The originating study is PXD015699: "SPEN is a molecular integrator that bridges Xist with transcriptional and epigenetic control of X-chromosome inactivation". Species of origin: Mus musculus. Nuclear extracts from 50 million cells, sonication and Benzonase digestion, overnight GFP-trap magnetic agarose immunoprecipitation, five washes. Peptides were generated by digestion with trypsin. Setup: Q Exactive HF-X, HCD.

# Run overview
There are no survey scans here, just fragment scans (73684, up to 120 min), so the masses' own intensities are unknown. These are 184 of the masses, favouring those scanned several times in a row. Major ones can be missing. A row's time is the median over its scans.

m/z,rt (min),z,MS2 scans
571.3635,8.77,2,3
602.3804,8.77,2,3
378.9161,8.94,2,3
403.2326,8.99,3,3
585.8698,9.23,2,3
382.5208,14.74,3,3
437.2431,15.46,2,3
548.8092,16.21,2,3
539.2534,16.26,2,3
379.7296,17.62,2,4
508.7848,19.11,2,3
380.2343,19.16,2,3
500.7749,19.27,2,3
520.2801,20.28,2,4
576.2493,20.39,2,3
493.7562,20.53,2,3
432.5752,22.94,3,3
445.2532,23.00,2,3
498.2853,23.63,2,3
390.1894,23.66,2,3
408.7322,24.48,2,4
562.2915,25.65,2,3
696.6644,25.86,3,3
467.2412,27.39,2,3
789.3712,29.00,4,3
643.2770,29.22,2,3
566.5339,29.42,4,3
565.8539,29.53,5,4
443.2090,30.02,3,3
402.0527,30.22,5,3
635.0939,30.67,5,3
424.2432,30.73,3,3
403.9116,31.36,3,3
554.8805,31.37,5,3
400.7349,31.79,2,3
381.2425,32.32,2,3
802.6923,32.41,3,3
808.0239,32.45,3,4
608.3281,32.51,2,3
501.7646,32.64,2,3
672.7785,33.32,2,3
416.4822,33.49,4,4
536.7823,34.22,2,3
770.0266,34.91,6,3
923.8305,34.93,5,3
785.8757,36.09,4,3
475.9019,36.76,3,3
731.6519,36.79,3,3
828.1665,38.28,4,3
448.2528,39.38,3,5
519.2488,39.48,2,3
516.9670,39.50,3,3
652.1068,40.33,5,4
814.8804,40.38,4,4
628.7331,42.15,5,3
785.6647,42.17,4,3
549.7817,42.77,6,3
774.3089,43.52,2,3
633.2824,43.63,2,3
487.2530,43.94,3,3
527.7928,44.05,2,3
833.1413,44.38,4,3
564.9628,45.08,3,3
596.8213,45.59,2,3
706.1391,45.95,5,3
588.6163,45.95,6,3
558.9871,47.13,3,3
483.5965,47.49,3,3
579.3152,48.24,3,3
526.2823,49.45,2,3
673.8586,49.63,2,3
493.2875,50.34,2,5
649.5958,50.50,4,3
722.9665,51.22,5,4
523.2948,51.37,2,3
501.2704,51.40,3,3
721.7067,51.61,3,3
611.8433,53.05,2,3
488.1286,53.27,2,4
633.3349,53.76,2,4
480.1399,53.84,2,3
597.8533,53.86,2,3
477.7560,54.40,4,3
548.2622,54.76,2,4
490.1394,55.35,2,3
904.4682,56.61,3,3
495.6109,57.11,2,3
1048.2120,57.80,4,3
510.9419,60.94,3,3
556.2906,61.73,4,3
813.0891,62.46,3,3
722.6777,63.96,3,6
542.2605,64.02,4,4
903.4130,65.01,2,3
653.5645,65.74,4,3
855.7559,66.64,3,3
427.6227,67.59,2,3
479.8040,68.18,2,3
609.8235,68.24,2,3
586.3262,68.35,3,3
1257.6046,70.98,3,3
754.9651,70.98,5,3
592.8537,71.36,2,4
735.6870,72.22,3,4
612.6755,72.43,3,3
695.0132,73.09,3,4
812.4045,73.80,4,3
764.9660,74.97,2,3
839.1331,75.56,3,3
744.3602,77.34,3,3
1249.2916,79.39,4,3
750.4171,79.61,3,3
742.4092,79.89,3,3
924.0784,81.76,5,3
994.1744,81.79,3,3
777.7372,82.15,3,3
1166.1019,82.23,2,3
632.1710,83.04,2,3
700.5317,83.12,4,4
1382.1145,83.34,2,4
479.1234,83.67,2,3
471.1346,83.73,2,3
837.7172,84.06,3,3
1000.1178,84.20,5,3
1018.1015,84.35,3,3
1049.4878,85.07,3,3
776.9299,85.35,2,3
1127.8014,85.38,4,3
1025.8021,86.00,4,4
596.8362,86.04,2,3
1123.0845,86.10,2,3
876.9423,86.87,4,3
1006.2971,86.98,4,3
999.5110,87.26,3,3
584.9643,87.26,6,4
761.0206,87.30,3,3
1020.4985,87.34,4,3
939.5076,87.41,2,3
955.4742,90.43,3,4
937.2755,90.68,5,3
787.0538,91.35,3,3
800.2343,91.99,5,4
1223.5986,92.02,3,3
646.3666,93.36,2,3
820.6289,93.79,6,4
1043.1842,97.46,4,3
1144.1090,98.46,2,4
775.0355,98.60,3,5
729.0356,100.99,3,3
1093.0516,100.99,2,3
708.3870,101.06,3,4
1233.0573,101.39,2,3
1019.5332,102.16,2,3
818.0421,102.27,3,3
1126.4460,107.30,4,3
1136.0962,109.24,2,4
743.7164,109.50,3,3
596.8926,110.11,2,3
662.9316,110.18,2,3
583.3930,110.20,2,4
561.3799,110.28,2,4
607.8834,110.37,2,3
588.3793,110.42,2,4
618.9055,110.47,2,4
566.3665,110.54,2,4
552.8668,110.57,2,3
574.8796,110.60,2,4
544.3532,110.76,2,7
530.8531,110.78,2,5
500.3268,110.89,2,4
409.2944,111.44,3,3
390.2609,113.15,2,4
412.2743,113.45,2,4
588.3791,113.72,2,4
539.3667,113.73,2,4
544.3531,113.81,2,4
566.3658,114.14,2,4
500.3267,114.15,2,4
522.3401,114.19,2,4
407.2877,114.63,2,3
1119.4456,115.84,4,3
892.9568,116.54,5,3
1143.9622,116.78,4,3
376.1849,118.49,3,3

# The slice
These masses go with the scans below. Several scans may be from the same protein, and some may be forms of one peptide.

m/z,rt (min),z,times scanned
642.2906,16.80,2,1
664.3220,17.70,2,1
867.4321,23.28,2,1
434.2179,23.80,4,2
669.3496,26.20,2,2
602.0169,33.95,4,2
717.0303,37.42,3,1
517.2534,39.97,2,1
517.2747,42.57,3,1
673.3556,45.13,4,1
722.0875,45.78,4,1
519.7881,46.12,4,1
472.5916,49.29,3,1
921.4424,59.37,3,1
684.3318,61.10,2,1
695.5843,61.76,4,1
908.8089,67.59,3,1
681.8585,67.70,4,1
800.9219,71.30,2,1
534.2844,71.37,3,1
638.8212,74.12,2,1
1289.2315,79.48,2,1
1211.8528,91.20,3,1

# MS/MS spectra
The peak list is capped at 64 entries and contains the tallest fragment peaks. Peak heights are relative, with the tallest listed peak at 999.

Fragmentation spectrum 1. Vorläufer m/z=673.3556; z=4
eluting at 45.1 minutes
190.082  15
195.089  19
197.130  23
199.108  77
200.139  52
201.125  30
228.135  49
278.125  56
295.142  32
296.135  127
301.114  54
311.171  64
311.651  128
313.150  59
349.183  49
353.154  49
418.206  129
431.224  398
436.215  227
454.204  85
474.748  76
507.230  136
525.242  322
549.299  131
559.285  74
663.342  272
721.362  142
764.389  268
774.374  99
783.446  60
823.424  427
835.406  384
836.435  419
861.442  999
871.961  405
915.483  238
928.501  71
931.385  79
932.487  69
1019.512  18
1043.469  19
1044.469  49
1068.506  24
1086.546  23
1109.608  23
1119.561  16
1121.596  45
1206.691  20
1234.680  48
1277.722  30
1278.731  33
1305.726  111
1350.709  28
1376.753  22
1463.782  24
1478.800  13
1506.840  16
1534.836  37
Hits:
#1 SAHGTAPVNIAGSRTPAGLAPTNLSSSR | 0.99
Assigned peaks:
190.082  15 ?
195.089  19 internal HG
197.130  23 internal PV
199.108  77 internal TP
200.139  52 internal NI-CO
201.125  30 internal LS
228.135  49 internal NI
278.125  56 b3-H2O
295.142  32 internal PTN-H2O
296.135  127 b3
301.114  54 ?
311.171  64 internal PVN
311.651  128 b7++
313.150  59 internal PTN
349.183  49 y3
353.154  49 b4
418.206  129 b9++
431.224  398 y8++
436.215  227 y4
454.204  85 b5
474.748  76 b10++
507.230  136 b6-H2O
525.242  322 b6
549.299  131 y5
559.285  74 ?
663.342  272 y6
721.362  142 b8
764.389  268 y7
774.374  99 ?
783.446  60 ?
823.424  427 b18++
835.406  384 b9
836.435  419 y17++
861.442  999 y8
871.961  405 y18++
915.483  238 b20++
928.501  71 y19++
931.385  79 ?
932.487  69 y9
1019.512  18 ?
1043.469  19 ?
1044.469  49 ?
1068.506  24 ?
1086.546  23 ?
1109.608  23 ?
1119.561  16 ?
1121.596  45 ?
1206.691  20 ?
1234.680  48 ?
1277.722  30 ?
1278.731  33 ?
1305.726  111 ?
1350.709  28 ?
1376.753  22 ?
1463.782  24 ?
1478.800  13 ?
1506.840  16 ?
1534.836  37 ?

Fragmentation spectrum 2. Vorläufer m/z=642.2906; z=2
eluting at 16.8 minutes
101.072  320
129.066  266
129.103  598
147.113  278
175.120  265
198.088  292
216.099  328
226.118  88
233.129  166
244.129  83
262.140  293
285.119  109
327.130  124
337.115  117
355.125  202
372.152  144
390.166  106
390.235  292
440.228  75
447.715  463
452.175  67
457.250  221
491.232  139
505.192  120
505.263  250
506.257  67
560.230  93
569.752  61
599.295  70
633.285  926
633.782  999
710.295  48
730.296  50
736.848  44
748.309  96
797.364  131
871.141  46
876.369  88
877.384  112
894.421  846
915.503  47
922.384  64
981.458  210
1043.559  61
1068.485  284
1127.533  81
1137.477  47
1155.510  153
Hits:
#1 QSSSPYEDKDK | 0.99
Assigned peaks:
101.072  320 a1
129.066  266 ?
129.103  598 y1-H2O
147.113  278 y1
175.120  265 ?
198.088  292 b2-H2O
216.099  328 b2
226.118  88 ?
233.129  166 ?
244.129  83 y2-H2O
262.140  293 y2
285.119  109 b3-H2O
327.130  124 ?
337.115  117 ?
355.125  202 ?
372.152  144 b4-H2O
390.166  106 b4
390.235  292 y3
440.228  75 ?
447.715  463 y7++
452.175  67 ?
457.250  221 ?
491.232  139 y8++
505.192  120 internal PYED
505.263  250 y4
506.257  67 ?
560.230  93 b10-H2O++
569.752  61 y10-NH3++
599.295  70 ?
633.285  926 parent-H2O++
633.782  999 parent-NH3++
710.295  48 ?
730.296  50 ?
736.848  44 ?
748.309  96 ?
797.364  131 y6
871.141  46 ?
876.369  88 ?
877.384  112 y7-NH3
894.421  846 y7
915.503  47 ?
922.384  64 ?
981.458  210 y8
1043.559  61 ?
1068.485  284 y9
1127.533  81 ?
1137.477  47 b10
1155.510  153 y10

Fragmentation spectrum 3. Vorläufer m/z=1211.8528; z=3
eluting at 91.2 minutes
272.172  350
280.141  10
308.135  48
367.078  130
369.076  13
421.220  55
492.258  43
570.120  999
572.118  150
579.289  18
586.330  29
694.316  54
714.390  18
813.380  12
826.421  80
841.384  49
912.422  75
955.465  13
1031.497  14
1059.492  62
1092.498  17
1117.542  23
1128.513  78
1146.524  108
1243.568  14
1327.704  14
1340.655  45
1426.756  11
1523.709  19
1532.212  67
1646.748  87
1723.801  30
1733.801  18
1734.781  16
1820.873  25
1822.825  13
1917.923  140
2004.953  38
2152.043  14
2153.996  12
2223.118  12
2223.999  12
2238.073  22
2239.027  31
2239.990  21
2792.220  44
Hits: unassigned

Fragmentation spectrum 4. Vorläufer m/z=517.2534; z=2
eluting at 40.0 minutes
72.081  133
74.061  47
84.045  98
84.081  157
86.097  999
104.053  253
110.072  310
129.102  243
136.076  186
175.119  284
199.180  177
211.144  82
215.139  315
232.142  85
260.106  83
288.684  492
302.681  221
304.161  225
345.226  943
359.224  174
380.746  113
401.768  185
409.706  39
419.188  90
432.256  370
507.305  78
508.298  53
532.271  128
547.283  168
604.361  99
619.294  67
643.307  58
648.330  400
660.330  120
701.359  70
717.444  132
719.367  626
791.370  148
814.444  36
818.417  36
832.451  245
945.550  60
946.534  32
Hits:
#1 EIMQIDER | 0.99
Assigned peaks:
72.081  133 ?
74.061  47 ?
84.045  98 imm(E-H2O)
84.081  157 ?
86.097  999 imm(L/I)
104.053  253 imm(M)
110.072  310 ?
129.102  243 ?
136.076  186 ?
175.119  284 y1
199.180  177 ?
211.144  82 ?
215.139  315 a2
232.142  85 ?
260.106  83 ?
288.684  492 ?
302.681  221 ?
304.161  225 y2
345.226  943 ?
359.224  174 ?
380.746  113 ?
401.768  185 ?
409.706  39 ?
419.188  90 y3
432.256  370 ?
507.305  78 ?
508.298  53 ?
532.271  128 y4
547.283  168 ?
604.361  99 ?
619.294  67 ?
643.307  58 y5-NH3
648.330  400 ?
660.330  120 y5
701.359  70 ?
717.444  132 ?
719.367  626 ?
791.370  148 y6
814.444  36 ?
818.417  36 ?
832.451  245 ?
945.550  60 ?
946.534  32 ?
Looks chimeric with: HGKAPILIATDVASR (3+), giving y4 432.256, y5 547.283, y6 648.330, b7 717.444, y7 719.367, y8 832.451

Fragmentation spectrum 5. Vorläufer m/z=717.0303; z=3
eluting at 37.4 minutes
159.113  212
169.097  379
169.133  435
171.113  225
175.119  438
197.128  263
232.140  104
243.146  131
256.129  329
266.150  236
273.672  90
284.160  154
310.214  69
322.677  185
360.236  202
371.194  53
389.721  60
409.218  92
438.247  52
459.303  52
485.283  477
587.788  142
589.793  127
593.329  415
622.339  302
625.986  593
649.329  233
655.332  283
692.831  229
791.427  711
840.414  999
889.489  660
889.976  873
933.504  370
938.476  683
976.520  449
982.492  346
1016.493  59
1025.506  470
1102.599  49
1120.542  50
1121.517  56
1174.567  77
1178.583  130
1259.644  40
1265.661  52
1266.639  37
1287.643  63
Hits:
#1 VSSPVLETVQQRT[Phospho]PSRER | 0.70
#2 VSSPVLET[Phospho]VQQRTPSRER | 0.10
#3 VSSPVLETVQQRTPS[Phospho]RER | 0.05
The peaks do not settle the modification site.
Assigned peaks under the best match:
159.113  212 a2
169.097  379 b2-H2O
169.133  435 internal PV-CO
171.113  225 ?
175.119  438 y1
197.128  263 internal PV
232.140  104 ?
243.146  131 ?
256.129  329 b3-H2O
266.150  236 internal SPV-H2O
273.672  90 ?
284.160  154 internal SPV
310.214  69 internal PVL
322.677  185 y5++
360.236  202 ?
371.194  53 b4
389.721  60 ?
409.218  92 ?
438.247  52 ?
459.303  52 ?
485.283  477 ?
587.788  142 ?
589.793  127 ?
593.329  415 ?
622.339  302 ?
625.986  593 y15+++
649.329  233 ?
655.332  283 ?
692.831  229 ?
791.427  711 y13-H3PO4++
840.414  999 y13++
889.489  660 y15-H3PO4++
889.976  873 ?
933.504  370 ?
938.476  683 y15++
976.520  449 y17-H3PO4++
982.492  346 ?
1016.493  59 y17-H2O++
1025.506  470 y17++
1102.599  49 ?
1120.542  50 ?
1121.517  56 ?
1174.567  77 ?
1178.583  130 ?
1259.644  40 ?
1265.661  52 ?
1266.639  37 ?
1287.643  63 ?

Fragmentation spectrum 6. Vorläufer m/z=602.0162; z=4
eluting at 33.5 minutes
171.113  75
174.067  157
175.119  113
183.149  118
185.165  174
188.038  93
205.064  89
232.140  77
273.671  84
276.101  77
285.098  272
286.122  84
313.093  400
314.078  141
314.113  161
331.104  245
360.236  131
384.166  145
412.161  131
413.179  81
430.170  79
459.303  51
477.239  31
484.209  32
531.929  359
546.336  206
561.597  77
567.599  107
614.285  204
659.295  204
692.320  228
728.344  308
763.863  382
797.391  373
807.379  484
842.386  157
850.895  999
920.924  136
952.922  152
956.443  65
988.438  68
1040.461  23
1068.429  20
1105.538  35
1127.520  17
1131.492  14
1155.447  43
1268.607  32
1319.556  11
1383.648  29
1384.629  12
Hits: none found

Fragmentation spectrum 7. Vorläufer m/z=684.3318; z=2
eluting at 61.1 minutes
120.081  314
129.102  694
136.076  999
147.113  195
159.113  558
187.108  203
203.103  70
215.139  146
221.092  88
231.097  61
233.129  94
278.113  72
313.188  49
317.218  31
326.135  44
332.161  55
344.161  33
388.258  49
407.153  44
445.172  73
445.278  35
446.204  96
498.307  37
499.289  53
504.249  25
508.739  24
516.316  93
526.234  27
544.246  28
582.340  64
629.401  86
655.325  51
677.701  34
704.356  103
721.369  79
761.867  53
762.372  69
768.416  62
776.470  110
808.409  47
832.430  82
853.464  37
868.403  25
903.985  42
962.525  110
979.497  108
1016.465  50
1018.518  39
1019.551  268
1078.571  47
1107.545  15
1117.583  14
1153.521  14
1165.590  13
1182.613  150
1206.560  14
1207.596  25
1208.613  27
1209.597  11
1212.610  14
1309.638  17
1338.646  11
Hits: no reliable match
Part of the spectrum fits: SVYGGEFIQQLK (2+), giving y1 147.113, b2 187.108, y3 388.258, y4 516.316, y5 629.401, y6 776.470, y8 962.525, y9 1019.551, y10 1182.613

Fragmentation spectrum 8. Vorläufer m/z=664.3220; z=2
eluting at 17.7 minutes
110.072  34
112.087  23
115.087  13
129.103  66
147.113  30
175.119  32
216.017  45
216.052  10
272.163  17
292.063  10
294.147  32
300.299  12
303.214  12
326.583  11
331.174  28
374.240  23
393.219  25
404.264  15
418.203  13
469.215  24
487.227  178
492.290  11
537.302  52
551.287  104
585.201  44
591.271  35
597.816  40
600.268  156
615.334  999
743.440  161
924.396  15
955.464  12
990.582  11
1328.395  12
Hits:
#1 SSRSS[Phospho]PELTRK | 0.98
Assigned peaks:
110.072  34 ?
112.087  23 imm(R-NH3)
115.087  13 ?
129.103  66 y1-H2O
147.113  30 y1
175.119  32 ?
216.017  45 ?
216.052  10 ?
272.163  17 ?
292.063  10 ?
294.147  32 ?
300.299  12 ?
303.214  12 y2
326.583  11 ?
331.174  28 b3
374.240  23 ?
393.219  25 ?
404.264  15 y3
418.203  13 b4
469.215  24 ?
487.227  178 b5-H3PO4
492.290  11 ?
537.302  52 ?
551.287  104 ?
585.201  44 b5
591.271  35 b10++
597.816  40 ?
600.268  156 ?
615.334  999 parent-H3PO4++
743.440  161 y6
924.396  15 b8
955.464  12 ?
990.582  11 ?
1328.395  12 ?

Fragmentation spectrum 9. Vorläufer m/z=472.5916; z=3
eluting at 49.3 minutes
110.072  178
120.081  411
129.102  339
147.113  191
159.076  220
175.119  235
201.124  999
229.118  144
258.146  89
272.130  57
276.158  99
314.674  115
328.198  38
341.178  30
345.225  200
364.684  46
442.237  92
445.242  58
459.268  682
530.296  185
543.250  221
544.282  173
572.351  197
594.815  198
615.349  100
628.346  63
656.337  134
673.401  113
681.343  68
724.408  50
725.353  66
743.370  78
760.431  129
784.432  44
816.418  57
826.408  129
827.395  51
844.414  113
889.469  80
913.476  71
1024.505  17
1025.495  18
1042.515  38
Hits:
#1 DAERAISTLNGLR | 0.99
Assigned peaks:
110.072  178 ?
120.081  411 ?
129.102  339 ?
147.113  191 ?
159.076  220 a2
175.119  235 y1
201.124  999 internal IS
229.118  144 ?
258.146  89 ?
272.130  57 b5++
276.158  99 ?
314.674  115 ?
328.198  38 y3-NH3
341.178  30 ?
345.225  200 y3
364.684  46 ?
442.237  92 y4-NH3
445.242  58 ?
459.268  682 y4
530.296  185 ?
543.250  221 b5
544.282  173 ?
572.351  197 y5
594.815  198 ?
615.349  100 y11++
628.346  63 a6
656.337  134 b6
673.401  113 y6
681.343  68 ?
724.408  50 ?
725.353  66 b7-H2O
743.370  78 b7
760.431  129 y7
784.432  44 ?
816.418  57 a8
826.408  129 b8-H2O
827.395  51 b8-NH3
844.414  113 b8
889.469  80 ?
913.476  71 ?
1024.505  17 ?
1025.495  18 ?
1042.515  38 ?

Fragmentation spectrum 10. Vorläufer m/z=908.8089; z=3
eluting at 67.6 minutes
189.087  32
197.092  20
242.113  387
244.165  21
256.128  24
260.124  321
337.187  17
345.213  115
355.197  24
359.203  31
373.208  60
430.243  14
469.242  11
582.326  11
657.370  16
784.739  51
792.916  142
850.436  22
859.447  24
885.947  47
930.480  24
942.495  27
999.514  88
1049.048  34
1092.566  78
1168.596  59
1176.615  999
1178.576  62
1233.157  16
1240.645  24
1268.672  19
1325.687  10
Hits:
#1 TSAIPASVNLADSRTPAAAAAMNLASPR | 0.99
Assigned peaks:
189.087  32 b2
197.092  20 ?
242.113  387 b3-H2O
244.165  21 ?
256.128  24 internal PAS
260.124  321 b3
337.187  17 ?
345.213  115 a4
355.197  24 b4-H2O
359.203  31 y3
373.208  60 b4
430.243  14 y4
469.242  11 internal PASVN
582.326  11 internal PASVNL
657.370  16 y6
784.739  51 ?
792.916  142 y16++
850.436  22 y17++
859.447  24 y8
885.947  47 y18++
930.480  24 y9
942.495  27 y19++
999.514  88 y20++
1049.048  34 y21++
1092.566  78 y22++
1168.596  59 ?
1176.615  999 y24++
1178.576  62 ?
1233.157  16 y25++
1240.645  24 y13
1268.672  19 y26++
1325.687  10 ?

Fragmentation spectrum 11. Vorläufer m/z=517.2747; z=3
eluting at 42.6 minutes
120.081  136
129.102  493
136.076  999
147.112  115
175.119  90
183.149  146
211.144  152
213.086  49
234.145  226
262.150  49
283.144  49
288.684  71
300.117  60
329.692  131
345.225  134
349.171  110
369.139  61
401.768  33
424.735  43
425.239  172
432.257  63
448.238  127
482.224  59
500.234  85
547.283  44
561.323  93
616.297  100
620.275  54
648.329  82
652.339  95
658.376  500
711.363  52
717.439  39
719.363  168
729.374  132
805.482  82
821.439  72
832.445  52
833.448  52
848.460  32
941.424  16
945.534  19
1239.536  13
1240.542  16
Hits:
#1 TKPDSSIYPLVDSK | 0.99
Assigned peaks:
120.081  136 ?
129.102  493 y1-H2O
136.076  999 imm(Y)
147.112  115 y1
175.119  90 ?
183.149  146 internal PL-CO
211.144  152 internal PL
213.086  49 internal PD
234.145  226 y2
262.150  49 ?
283.144  49 ?
288.684  71 ?
300.117  60 internal PDS
329.692  131 y6++
345.225  134 ?
349.171  110 y3
369.139  61 ?
401.768  33 ?
424.735  43 ?
425.239  172 internal PLVD
432.257  63 ?
448.238  127 y4
482.224  59 ?
500.234  85 internal PDSSI
547.283  44 ?
561.323  93 y5
616.297  100 b6
620.275  54 ?
648.329  82 ?
652.339  95 ?
658.376  500 y6
711.363  52 b7-H2O
717.439  39 ?
719.363  168 ?
729.374  132 b7
805.482  82 ?
821.439  72 y7
832.445  52 ?
833.448  52 ?
848.460  32 ?
941.424  16 ?
945.534  19 ?
1239.536  13 ?
1240.542  16 ?

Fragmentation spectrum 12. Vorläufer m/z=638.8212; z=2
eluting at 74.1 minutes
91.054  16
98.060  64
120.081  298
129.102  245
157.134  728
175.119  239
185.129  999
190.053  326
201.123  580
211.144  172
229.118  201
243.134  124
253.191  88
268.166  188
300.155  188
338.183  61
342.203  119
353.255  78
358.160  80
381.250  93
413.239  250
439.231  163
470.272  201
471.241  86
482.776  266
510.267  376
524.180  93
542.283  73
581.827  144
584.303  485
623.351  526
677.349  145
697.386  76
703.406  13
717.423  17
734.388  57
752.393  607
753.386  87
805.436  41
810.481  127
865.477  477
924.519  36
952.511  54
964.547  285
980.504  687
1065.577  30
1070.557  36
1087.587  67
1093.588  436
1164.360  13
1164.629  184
Hits:
#1 [Acetyl]-M[Oxidation]YNGIGLPTPR | 0.90
Assigned peaks:
91.054  16 ?
98.060  64 ?
120.081  298 ?
129.102  245 ?
157.134  728 ?
175.119  239 y1
185.129  999 ?
190.053  326 b1
201.123  580 ?
211.144  172 ?
229.118  201 ?
243.134  124 ?
253.191  88 ?
268.166  188 ?
300.155  188 ?
338.183  61 ?
342.203  119 ?
353.255  78 ?
358.160  80 ?
381.250  93 ?
413.239  250 ?
439.231  163 ?
470.272  201 y4
471.241  86 ?
482.776  266 ?
510.267  376 ?
524.180  93 b4
542.283  73 ?
581.827  144 ?
584.303  485 ?
623.351  526 y6-NH3
677.349  145 ?
697.386  76 ?
703.406  13 ?
717.423  17 ?
734.388  57 ?
752.393  607 ?
753.386  87 ?
805.436  41 ?
810.481  127 y8
865.477  477 ?
924.519  36 y9
952.511  54 ?
964.547  285 ?
980.504  687 ?
1065.577  30 ?
1070.557  36 y10-NH3
1087.587  67 y10
1093.588  436 ?
1164.360  13 ?
1164.629  184 ?
Looks chimeric with: LALDIEIATYR (2+), giving b2 185.129, y2 338.183, b4 413.239, y3 439.231, y4 510.267, y6 752.393, y7 865.477, y8 980.504, y9 1093.588, y10 1164.629

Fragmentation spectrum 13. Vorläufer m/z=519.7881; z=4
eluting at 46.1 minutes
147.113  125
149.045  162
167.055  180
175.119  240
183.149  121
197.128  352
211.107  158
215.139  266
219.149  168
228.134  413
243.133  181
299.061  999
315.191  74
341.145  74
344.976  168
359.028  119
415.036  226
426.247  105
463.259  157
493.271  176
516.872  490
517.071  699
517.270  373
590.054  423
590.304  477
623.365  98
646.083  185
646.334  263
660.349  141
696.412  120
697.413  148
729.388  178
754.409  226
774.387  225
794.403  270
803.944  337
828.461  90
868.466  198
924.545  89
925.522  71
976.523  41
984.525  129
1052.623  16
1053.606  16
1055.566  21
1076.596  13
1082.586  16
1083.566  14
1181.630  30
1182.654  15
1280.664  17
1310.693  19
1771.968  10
Hits: no peptide assigned

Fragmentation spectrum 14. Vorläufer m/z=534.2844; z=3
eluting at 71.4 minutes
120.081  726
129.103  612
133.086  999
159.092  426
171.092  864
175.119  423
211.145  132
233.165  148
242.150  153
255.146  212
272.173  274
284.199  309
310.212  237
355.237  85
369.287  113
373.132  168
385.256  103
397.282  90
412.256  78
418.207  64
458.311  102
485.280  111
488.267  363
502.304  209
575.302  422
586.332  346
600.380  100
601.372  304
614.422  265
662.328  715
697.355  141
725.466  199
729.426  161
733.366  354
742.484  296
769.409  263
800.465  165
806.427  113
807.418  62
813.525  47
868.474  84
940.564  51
Hits:
#1 LGLIQEDVASSCIPR | 0.99
Assigned peaks:
120.081  726 ?
129.103  612 ?
133.086  999 ?
159.092  426 ?
171.092  864 ?
175.119  423 y1
211.145  132 ?
233.165  148 ?
242.150  153 ?
255.146  212 y2-NH3
272.173  274 y2
284.199  309 b3
310.212  237 ?
355.237  85 internal LIQ
369.287  113 a4
373.132  168 ?
385.256  103 y3
397.282  90 b4
412.256  78 internal GLIQ
418.207  64 ?
458.311  102 ?
485.280  111 ?
488.267  363 y4
502.304  209 ?
575.302  422 y5
586.332  346 ?
600.380  100 ?
601.372  304 ?
614.422  265 ?
662.328  715 y6
697.355  141 ?
725.466  199 ?
729.426  161 ?
733.366  354 y7
742.484  296 ?
769.409  263 b7
800.465  165 ?
806.427  113 ?
807.418  62 ?
813.525  47 ?
868.474  84 b8
940.564  51 ?

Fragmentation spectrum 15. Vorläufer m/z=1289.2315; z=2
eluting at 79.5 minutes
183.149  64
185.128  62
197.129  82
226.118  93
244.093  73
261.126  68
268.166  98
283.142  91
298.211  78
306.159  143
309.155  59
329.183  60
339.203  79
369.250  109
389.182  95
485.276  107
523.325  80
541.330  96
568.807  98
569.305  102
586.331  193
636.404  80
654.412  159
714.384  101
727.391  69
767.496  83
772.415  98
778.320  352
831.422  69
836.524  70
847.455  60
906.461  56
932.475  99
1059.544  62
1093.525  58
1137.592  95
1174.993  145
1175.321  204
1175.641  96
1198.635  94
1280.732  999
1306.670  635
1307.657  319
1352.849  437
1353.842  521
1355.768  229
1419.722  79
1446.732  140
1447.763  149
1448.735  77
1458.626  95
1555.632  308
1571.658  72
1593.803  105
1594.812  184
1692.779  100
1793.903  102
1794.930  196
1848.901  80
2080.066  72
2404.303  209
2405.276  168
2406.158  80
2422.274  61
Hits:
#1 IALALTAISLGTARPPPSMSAAGLAAR | 0.90
Assigned peaks:
183.149  64 ?
185.128  62 b2
197.129  82 ?
226.118  93 ?
244.093  73 ?
261.126  68 ?
268.166  98 ?
283.142  91 ?
298.211  78 b3
306.159  143 ?
309.155  59 ?
329.183  60 ?
339.203  79 ?
369.250  109 b4
389.182  95 ?
485.276  107 ?
523.325  80 ?
541.330  96 ?
568.807  98 ?
569.305  102 ?
586.331  193 ?
636.404  80 b7-H2O
654.412  159 b7
714.384  101 ?
727.391  69 ?
767.496  83 b8
772.415  98 ?
778.320  352 ?
831.422  69 ?
836.524  70 b9-H2O
847.455  60 y9
906.461  56 ?
932.475  99 ?
1059.544  62 ?
1093.525  58 ?
1137.592  95 ?
1174.993  145 ?
1175.321  204 ?
1175.641  96 ?
1198.635  94 ?
1280.732  999 parent-NH3++
1306.670  635 ?
1307.657  319 ?
1352.849  437 b14
1353.842  521 b14 isotope
1355.768  229 ?
1419.722  79 ?
1446.732  140 ?
1447.763  149 ?
1448.735  77 ?
1458.626  95 ?
1555.632  308 ?
1571.658  72 ?
1593.803  105 y17-NH3
1594.812  184 y17-NH3 isotope
1692.779  100 ?
1793.903  102 y19-NH3
1794.930  196 ?
1848.901  80 ?
2080.066  72 ?
2404.303  209 ?
2405.276  168 ?
2406.158  80 ?
2422.274  61 ?

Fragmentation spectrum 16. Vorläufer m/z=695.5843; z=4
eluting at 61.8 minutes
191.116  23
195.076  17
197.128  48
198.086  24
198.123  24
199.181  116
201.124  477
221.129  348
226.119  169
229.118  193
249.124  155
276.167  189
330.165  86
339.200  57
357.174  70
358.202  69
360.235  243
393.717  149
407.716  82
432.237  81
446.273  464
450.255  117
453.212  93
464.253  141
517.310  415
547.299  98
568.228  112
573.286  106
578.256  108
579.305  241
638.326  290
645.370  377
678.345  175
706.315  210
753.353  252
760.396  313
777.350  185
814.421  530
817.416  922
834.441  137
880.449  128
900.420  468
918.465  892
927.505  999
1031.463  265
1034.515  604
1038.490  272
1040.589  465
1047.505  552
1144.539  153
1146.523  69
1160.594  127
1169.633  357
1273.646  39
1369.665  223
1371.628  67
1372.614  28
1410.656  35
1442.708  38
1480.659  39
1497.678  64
Hits:
#1 FTGTNIAPDEHVQPQLMFDYDGKR | 0.90
Assigned peaks:
191.116  23 ?
195.076  17 ?
197.128  48 ?
198.086  24 ?
198.123  24 ?
199.181  116 ?
201.124  477 ?
221.129  348 a2
226.119  169 ?
229.118  193 ?
249.124  155 b2
276.167  189 ?
330.165  86 ?
339.200  57 ?
357.174  70 ?
358.202  69 ?
360.235  243 y3
393.717  149 ?
407.716  82 ?
432.237  81 ?
446.273  464 ?
450.255  117 ?
453.212  93 ?
464.253  141 ?
517.310  415 ?
547.299  98 ?
568.228  112 ?
573.286  106 ?
578.256  108 ?
579.305  241 ?
638.326  290 y5
645.370  377 ?
678.345  175 ?
706.315  210 ?
753.353  252 y6
760.396  313 ?
777.350  185 ?
814.421  530 ?
817.416  922 ?
834.441  137 ?
880.449  128 ?
900.420  468 y7
918.465  892 ?
927.505  999 ?
1031.463  265 y8
1034.515  604 ?
1038.490  272 ?
1040.589  465 ?
1047.505  552 ?
1144.539  153 y9
1146.523  69 ?
1160.594  127 ?
1169.633  357 ?
1273.646  39 ?
1369.665  223 y11
1371.628  67 ?
1372.614  28 ?
1410.656  35 b13
1442.708  38 ?
1480.659  39 ?
1497.678  64 ?
Looks chimeric with: AAGPDRFVLLETGDQAGITR (3+), giving y2 276.167, y4 446.273, y5 517.310, y6 645.370, y7 760.396, b8 814.421, y8 817.416, y9 918.465, b9 927.505, b10 1040.589, y10 1047.505, y11 1160.594, b11 1169.633

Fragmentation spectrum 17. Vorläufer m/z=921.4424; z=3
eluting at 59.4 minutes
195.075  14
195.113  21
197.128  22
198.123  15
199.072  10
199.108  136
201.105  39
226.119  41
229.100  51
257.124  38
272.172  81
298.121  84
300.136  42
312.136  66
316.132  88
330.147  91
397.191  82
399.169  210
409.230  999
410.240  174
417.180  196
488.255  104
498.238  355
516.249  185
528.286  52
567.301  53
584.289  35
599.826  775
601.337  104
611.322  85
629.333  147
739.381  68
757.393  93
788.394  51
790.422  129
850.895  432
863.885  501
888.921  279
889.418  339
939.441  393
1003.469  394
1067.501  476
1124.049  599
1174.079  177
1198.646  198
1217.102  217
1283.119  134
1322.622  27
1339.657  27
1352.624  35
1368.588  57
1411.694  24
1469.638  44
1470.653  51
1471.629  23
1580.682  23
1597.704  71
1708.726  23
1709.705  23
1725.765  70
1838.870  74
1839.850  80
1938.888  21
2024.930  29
Hits:
#1 TPMSVLQQTGGSMMDGPGPRIPDHPR | 0.90
Assigned peaks:
195.075  14 ?
195.113  21 ?
197.128  22 ?
198.123  15 ?
199.072  10 ?
199.108  136 b2
201.105  39 internal PM-CO
226.119  41 ?
229.100  51 internal PM
257.124  38 internal QQ
272.172  81 y2
298.121  84 internal PMS-H2O
300.136  42 ?
312.136  66 b3-H2O
316.132  88 internal PMS
330.147  91 b3
397.191  82 ?
399.169  210 b4-H2O
409.230  999 y3
410.240  174 ?
417.180  196 b4
488.255  104 a5
498.238  355 b5-H2O
516.249  185 b5
528.286  52 internal PMSVL
567.301  53 ?
584.289  35 ?
599.826  775 y11++
601.337  104 a6
611.322  85 b6-H2O
629.333  147 b6
739.381  68 b7-H2O
757.393  93 b7
788.394  51 ?
790.422  129 ?
850.895  432 ?
863.885  501 ?
888.921  279 y17++
889.418  339 y17++ isotope
939.441  393 y18++
1003.469  394 y19++
1067.501  476 y20++
1124.049  599 y21++
1174.079  177 ?
1198.646  198 y11
1217.102  217 y23++
1283.119  134 ?
1322.622  27 y25-NH3++
1339.657  27 ?
1352.624  35 ?
1368.588  57 ?
1411.694  24 ?
1469.638  44 ?
1470.653  51 ?
1471.629  23 ?
1580.682  23 ?
1597.704  71 ?
1708.726  23 ?
1709.705  23 ?
1725.765  70 ?
1838.870  74 ?
1839.850  80 ?
1938.888  21 ?
2024.930  29 ?

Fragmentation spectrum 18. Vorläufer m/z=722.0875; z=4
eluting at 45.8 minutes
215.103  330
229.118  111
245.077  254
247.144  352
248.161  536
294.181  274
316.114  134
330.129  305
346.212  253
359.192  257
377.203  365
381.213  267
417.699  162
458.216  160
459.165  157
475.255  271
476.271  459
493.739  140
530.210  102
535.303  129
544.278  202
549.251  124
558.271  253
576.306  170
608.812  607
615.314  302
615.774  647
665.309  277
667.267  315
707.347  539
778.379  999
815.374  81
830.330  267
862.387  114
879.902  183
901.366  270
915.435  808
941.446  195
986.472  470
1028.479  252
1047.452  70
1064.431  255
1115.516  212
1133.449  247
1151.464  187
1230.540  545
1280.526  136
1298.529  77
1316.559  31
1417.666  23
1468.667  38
Hits:
#1 AMRENPYANAGKNPDEVSYAGDNFVR | 0.90
Assigned peaks:
215.103  330 ?
229.118  111 ?
245.077  254 ?
247.144  352 ?
248.161  536 ?
294.181  274 ?
316.114  134 ?
330.129  305 ?
346.212  253 ?
359.192  257 ?
377.203  365 ?
381.213  267 ?
417.699  162 ?
458.216  160 b8-H2O++
459.165  157 ?
475.255  271 ?
476.271  459 ?
493.739  140 ?
530.210  102 ?
535.303  129 y4
544.278  202 ?
549.251  124 ?
558.271  253 ?
576.306  170 ?
608.812  607 ?
615.314  302 ?
615.774  647 ?
665.309  277 ?
667.267  315 ?
707.347  539 y6
778.379  999 y7
815.374  81 b15++
830.330  267 ?
862.387  114 b7
879.902  183 b16++
901.366  270 ?
915.435  808 ?
941.446  195 y8
986.472  470 ?
1028.479  252 y9
1047.452  70 ?
1064.431  255 ?
1115.516  212 ?
1133.449  247 ?
1151.464  187 ?
1230.540  545 ?
1280.526  136 ?
1298.529  77 ?
1316.559  31 ?
1417.666  23 b13
1468.667  38 y13
Looks chimeric with: DVDEAHYAYSFK (2+), giving b2 215.103, y2 294.181, b3 330.129, y3 381.213, b5 530.210, y4 544.278, y5 615.314, b6 667.267, b7 830.330, b8 901.366, y7 915.435, y8 986.472, b9 1064.431, y9 1115.516, b10 1151.464, y10 1230.540, b11 1298.529

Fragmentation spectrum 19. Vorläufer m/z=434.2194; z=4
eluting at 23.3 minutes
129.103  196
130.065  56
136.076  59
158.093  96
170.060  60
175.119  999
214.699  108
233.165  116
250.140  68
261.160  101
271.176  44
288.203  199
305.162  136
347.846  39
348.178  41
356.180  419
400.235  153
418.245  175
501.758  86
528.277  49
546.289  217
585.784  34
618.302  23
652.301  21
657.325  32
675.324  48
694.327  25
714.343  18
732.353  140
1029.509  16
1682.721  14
Hits:
#1 RGERPDYKGEEELR | 0.99
Assigned peaks:
129.103  196 ?
130.065  56 ?
136.076  59 imm(Y)
158.093  96 y1-NH3
170.060  60 ?
175.119  999 y1
214.699  108 ?
233.165  116 ?
250.140  68 b4++
261.160  101 ?
271.176  44 y2-NH3
288.203  199 y2
305.162  136 ?
347.846  39 ?
348.178  41 ?
356.180  419 b6++
400.235  153 ?
418.245  175 ?
501.758  86 b8++
528.277  49 y4-H2O
546.289  217 y4
585.784  34 b10-H2O++
618.302  23 y10++
652.301  21 ?
657.325  32 y5-H2O
675.324  48 y5
694.327  25 b6-NH3
714.343  18 y6-H2O
732.353  140 y6
1029.509  16 ?
1682.721  14 ?

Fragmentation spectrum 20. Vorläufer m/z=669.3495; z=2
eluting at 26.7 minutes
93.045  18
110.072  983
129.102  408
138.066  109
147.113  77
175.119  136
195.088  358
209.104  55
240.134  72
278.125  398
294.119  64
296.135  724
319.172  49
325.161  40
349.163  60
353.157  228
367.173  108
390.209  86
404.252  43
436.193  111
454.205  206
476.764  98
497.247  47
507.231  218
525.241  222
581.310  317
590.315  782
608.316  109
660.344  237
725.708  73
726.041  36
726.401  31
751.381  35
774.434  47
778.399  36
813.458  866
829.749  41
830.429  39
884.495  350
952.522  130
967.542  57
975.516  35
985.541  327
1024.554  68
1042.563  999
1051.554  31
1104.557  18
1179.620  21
Relative to scan 1, this peptide measures about 1352.71 Da lighter. Recurring here: that scan's b3, b4, b5 and b6.
Hits:
#1 SAHGTAPVNIAGSR | 0.99
Assigned peaks:
93.045  18 ?
110.072  983 imm(H)
129.102  408 ?
138.066  109 ?
147.113  77 ?
175.119  136 y1
195.088  358 internal HG
209.104  55 internal AH
240.134  72 ?
278.125  398 b3-H2O
294.119  64 ?
296.135  724 b3
319.172  49 y3
325.161  40 a4
349.163  60 ?
353.157  228 b4
367.173  108 internal AHGT
390.209  86 y4
404.252  43 ?
436.193  111 b5-H2O
454.205  206 b5
476.764  98 ?
497.247  47 a6
507.231  218 b6-H2O
525.241  222 b6
581.310  317 y12-H2O++
590.315  782 y12++
608.316  109 ?
660.344  237 parent-H2O++
725.708  73 ?
726.041  36 ?
726.401  31 ?
751.381  35 ?
774.434  47 ?
778.399  36 ?
813.458  866 y8
829.749  41 ?
830.429  39 ?
884.495  350 y9
952.522  130 ?
967.542  57 ?
975.516  35 ?
985.541  327 y10
1024.554  68 y11-H2O
1042.563  999 y11
1051.554  31 ?
1104.557  18 ?
1179.620  21 y12

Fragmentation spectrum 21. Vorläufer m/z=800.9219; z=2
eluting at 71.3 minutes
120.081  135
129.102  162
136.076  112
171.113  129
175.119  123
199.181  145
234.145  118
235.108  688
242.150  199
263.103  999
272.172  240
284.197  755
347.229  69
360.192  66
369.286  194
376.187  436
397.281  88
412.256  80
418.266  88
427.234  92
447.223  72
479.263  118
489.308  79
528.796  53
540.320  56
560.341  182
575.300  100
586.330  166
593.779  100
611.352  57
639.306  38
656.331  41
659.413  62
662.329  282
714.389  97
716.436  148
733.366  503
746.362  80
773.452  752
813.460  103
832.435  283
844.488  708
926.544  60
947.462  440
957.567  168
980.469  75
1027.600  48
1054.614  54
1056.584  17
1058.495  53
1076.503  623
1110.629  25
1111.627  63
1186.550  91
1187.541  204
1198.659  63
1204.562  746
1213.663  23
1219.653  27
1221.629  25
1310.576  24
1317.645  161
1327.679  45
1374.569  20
Same neutral mass as scan 14, in a different charge state and at about the same time. Recurring here: that scan's b3, b4, y1, y2, y5, y6 and y7.
Hits:
#1 LGLIQEDVASSCIPR | 0.99
Assigned peaks:
120.081  135 ?
129.102  162 ?
136.076  112 ?
171.113  129 b2
175.119  123 y1
199.181  145 ?
234.145  118 ?
235.108  688 ?
242.150  199 internal IQ
263.103  999 ?
272.172  240 y2
284.197  755 b3
347.229  69 ?
360.192  66 ?
369.286  194 a4
376.187  436 ?
397.281  88 b4
412.256  80 internal GLIQ
418.266  88 ?
427.234  92 ?
447.223  72 ?
479.263  118 ?
489.308  79 ?
528.796  53 ?
540.320  56 ?
560.341  182 ?
575.300  100 y5
586.330  166 ?
593.779  100 y11-H2O++
611.352  57 ?
639.306  38 ?
656.331  41 ?
659.413  62 ?
662.329  282 y6
714.389  97 ?
716.436  148 ?
733.366  503 y7
746.362  80 ?
773.452  752 ?
813.460  103 ?
832.435  283 y8
844.488  708 ?
926.544  60 ?
947.462  440 y9
957.567  168 ?
980.469  75 ?
1027.600  48 ?
1054.614  54 ?
1056.584  17 ?
1058.495  53 y10-H2O
1076.503  623 y10
1110.629  25 ?
1111.627  63 ?
1186.550  91 y11-H2O
1187.541  204 y11-NH3
1198.659  63 ?
1204.562  746 y11
1213.663  23 ?
1219.653  27 ?
1221.629  25 ?
1310.576  24 ?
1317.645  161 y12
1327.679  45 ?
1374.569  20 ?

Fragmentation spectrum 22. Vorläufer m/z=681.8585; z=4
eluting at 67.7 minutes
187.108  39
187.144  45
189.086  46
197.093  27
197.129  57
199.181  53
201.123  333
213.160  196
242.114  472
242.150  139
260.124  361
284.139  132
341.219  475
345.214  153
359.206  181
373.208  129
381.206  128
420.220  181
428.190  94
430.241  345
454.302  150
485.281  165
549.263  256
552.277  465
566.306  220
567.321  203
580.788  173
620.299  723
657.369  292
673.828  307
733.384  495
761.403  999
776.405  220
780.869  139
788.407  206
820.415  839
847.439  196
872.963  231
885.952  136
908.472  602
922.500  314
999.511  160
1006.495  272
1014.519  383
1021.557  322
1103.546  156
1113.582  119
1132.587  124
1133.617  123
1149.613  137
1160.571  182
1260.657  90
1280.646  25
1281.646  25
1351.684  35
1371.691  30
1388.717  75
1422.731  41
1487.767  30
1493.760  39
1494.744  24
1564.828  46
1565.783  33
The same neutral mass as scan 10, in a different charge state and at about the same time. Recurring here: scan 10's b2, b3, b4, y3, y4, y6, y18++ and y20++.
Hits:
#1 TSAIPASVNLADSRTPAAAAAMNLASPR | 0.90
Assigned peaks:
187.108  39 ?
187.144  45 ?
189.086  46 b2
197.093  27 ?
197.129  57 ?
199.181  53 ?
201.123  333 ?
213.160  196 ?
242.114  472 b3-H2O
242.150  139 ?
260.124  361 b3
284.139  132 ?
341.219  475 ?
345.214  153 a4
359.206  181 y3
373.208  129 b4
381.206  128 ?
420.220  181 ?
428.190  94 ?
430.241  345 y4
454.302  150 ?
485.281  165 ?
549.263  256 ?
552.277  465 ?
566.306  220 ?
567.321  203 ?
580.788  173 ?
620.299  723 ?
657.369  292 y6
673.828  307 ?
733.384  495 ?
761.403  999 ?
776.405  220 ?
780.869  139 ?
788.407  206 y7
820.415  839 ?
847.439  196 ?
872.963  231 ?
885.952  136 y18++
908.472  602 ?
922.500  314 ?
999.511  160 y20++
1006.495  272 ?
1014.519  383 ?
1021.557  322 ?
1103.546  156 ?
1113.582  119 ?
1132.587  124 ?
1133.617  123 ?
1149.613  137 ?
1160.571  182 ?
1260.657  90 ?
1280.646  25 ?
1281.646  25 ?
1351.684  35 ?
1371.691  30 ?
1388.717  75 ?
1422.731  41 ?
1487.767  30 ?
1493.760  39 ?
1494.744  24 ?
1564.828  46 ?
1565.783  33 ?
Looks chimeric with: GFGPWSLAEASSR (2+), giving y4 420.220, y5 549.263, y6 620.299, y7 733.384, y8 820.415, y9 1006.495, y10 1103.546, y11 1160.571

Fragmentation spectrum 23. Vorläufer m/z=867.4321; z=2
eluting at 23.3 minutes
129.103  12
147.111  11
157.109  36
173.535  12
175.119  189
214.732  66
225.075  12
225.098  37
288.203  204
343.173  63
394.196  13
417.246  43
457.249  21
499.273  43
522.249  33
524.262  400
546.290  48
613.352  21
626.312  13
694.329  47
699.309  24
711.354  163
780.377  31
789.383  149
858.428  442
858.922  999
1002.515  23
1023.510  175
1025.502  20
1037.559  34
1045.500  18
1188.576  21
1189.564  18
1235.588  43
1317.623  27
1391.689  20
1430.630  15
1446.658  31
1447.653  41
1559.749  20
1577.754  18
The same neutral mass as scan 19, at another charge and at about the same time. The peaks in common include scan 19's y1, y2 and y4.
Hits:
#1 RGERPDYKGEEELR | 0.99
Assigned peaks:
129.103  12 ?
147.111  11 ?
157.109  36 y1-H2O
173.535  12 ?
175.119  189 y1
214.732  66 ?
225.075  12 ?
225.098  37 ?
288.203  204 y2
343.173  63 b3
394.196  13 ?
417.246  43 y3
457.249  21 ?
499.273  43 b4
522.249  33 ?
524.262  400 ?
546.290  48 y4
613.352  21 ?
626.312  13 ?
694.329  47 b6-NH3
699.309  24 ?
711.354  163 b6
780.377  31 b13++
789.383  149 y13++
858.428  442 parent-H2O++
858.922  999 parent-NH3++
1002.515  23 b8
1023.510  175 y8
1025.502  20 ?
1037.559  34 ?
1045.500  18 ?
1188.576  21 b10
1189.564  18 ?
1235.588  43 y10
1317.623  27 b11
1391.689  20 y11
1430.630  15 ?
1446.658  31 b12
1447.653  41 b12 isotope
1559.749  20 b13
1577.754  18 y13

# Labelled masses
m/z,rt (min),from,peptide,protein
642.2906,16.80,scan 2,QSSSPYEDKDK,Srrm2
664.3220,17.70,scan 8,SSRSS[Phospho]PELTRK,Srrm2
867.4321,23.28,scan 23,RGERPDYKGEEELR,Srrm2
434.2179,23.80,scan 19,RGERPDYKGEEELR,Srrm2
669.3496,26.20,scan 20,SAHGTAPVNIAGSR,Srrm2
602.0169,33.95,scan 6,unknown,-
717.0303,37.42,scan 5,VSSPVLETVQQRT[Phospho]PSRER (site uncertain),Srrm2
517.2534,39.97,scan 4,EIMQIDER,Slu7
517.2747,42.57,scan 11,TKPDSSIYPLVDSK,Srrm2
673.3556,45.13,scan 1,SAHGTAPVNIAGSRTPAGLAPTNLSSSR,Srrm2
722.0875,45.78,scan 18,AMRENPYANAGKNPDEVSYAGDNFVR,Slu7
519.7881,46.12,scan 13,unknown,-
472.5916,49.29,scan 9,DAERAISTLNGLR,Elavl1
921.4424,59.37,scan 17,TPMSVLQQTGGSMMDGPGPRIPDHPR,Srrm2
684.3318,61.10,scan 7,unknown,-
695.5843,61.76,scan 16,FTGTNIAPDEHVQPQLMFDYDGKR,Slu7
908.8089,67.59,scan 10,TSAIPASVNLADSRTPAAAAAMNLASPR,Srrm2
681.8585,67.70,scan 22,TSAIPASVNLADSRTPAAAAAMNLASPR,Srrm2
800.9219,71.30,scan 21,LGLIQEDVASSCIPR,Srrm2
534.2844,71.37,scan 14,LGLIQEDVASSCIPR,Srrm2
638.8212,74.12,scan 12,[Acetyl]-M[Oxidation]YNGIGLPTPR,Srrm2
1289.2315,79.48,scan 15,IALALTAISLGTARPPPSMSAAGLAAR,Srrm2
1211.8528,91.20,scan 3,unknown,-

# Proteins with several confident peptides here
- Scans 1, 2, 5, 8, 10, 11, 12, 14, 15, 17, 19, 20, 21, 22 and 23: 12 peptides of Serine/arginine repetitive matrix protein 2 (Srrm2, Q8BTI8). These scans cover residues 1-11, 30-43, 330-340, 1103-1116, 1133-1147, 1358-1375, 1646-1656, 2096-2121, 2133-2159, 2199-2226 and 2296-2323 of its 2703 residues.
- Scans 4, 16 and 18: 3 peptides of Pre-mRNA-splicing factor SLU7 (Slu7, Q8BHJ9). These scans cover residues 144-167, 291-316 and 540-547 of its 585 residues.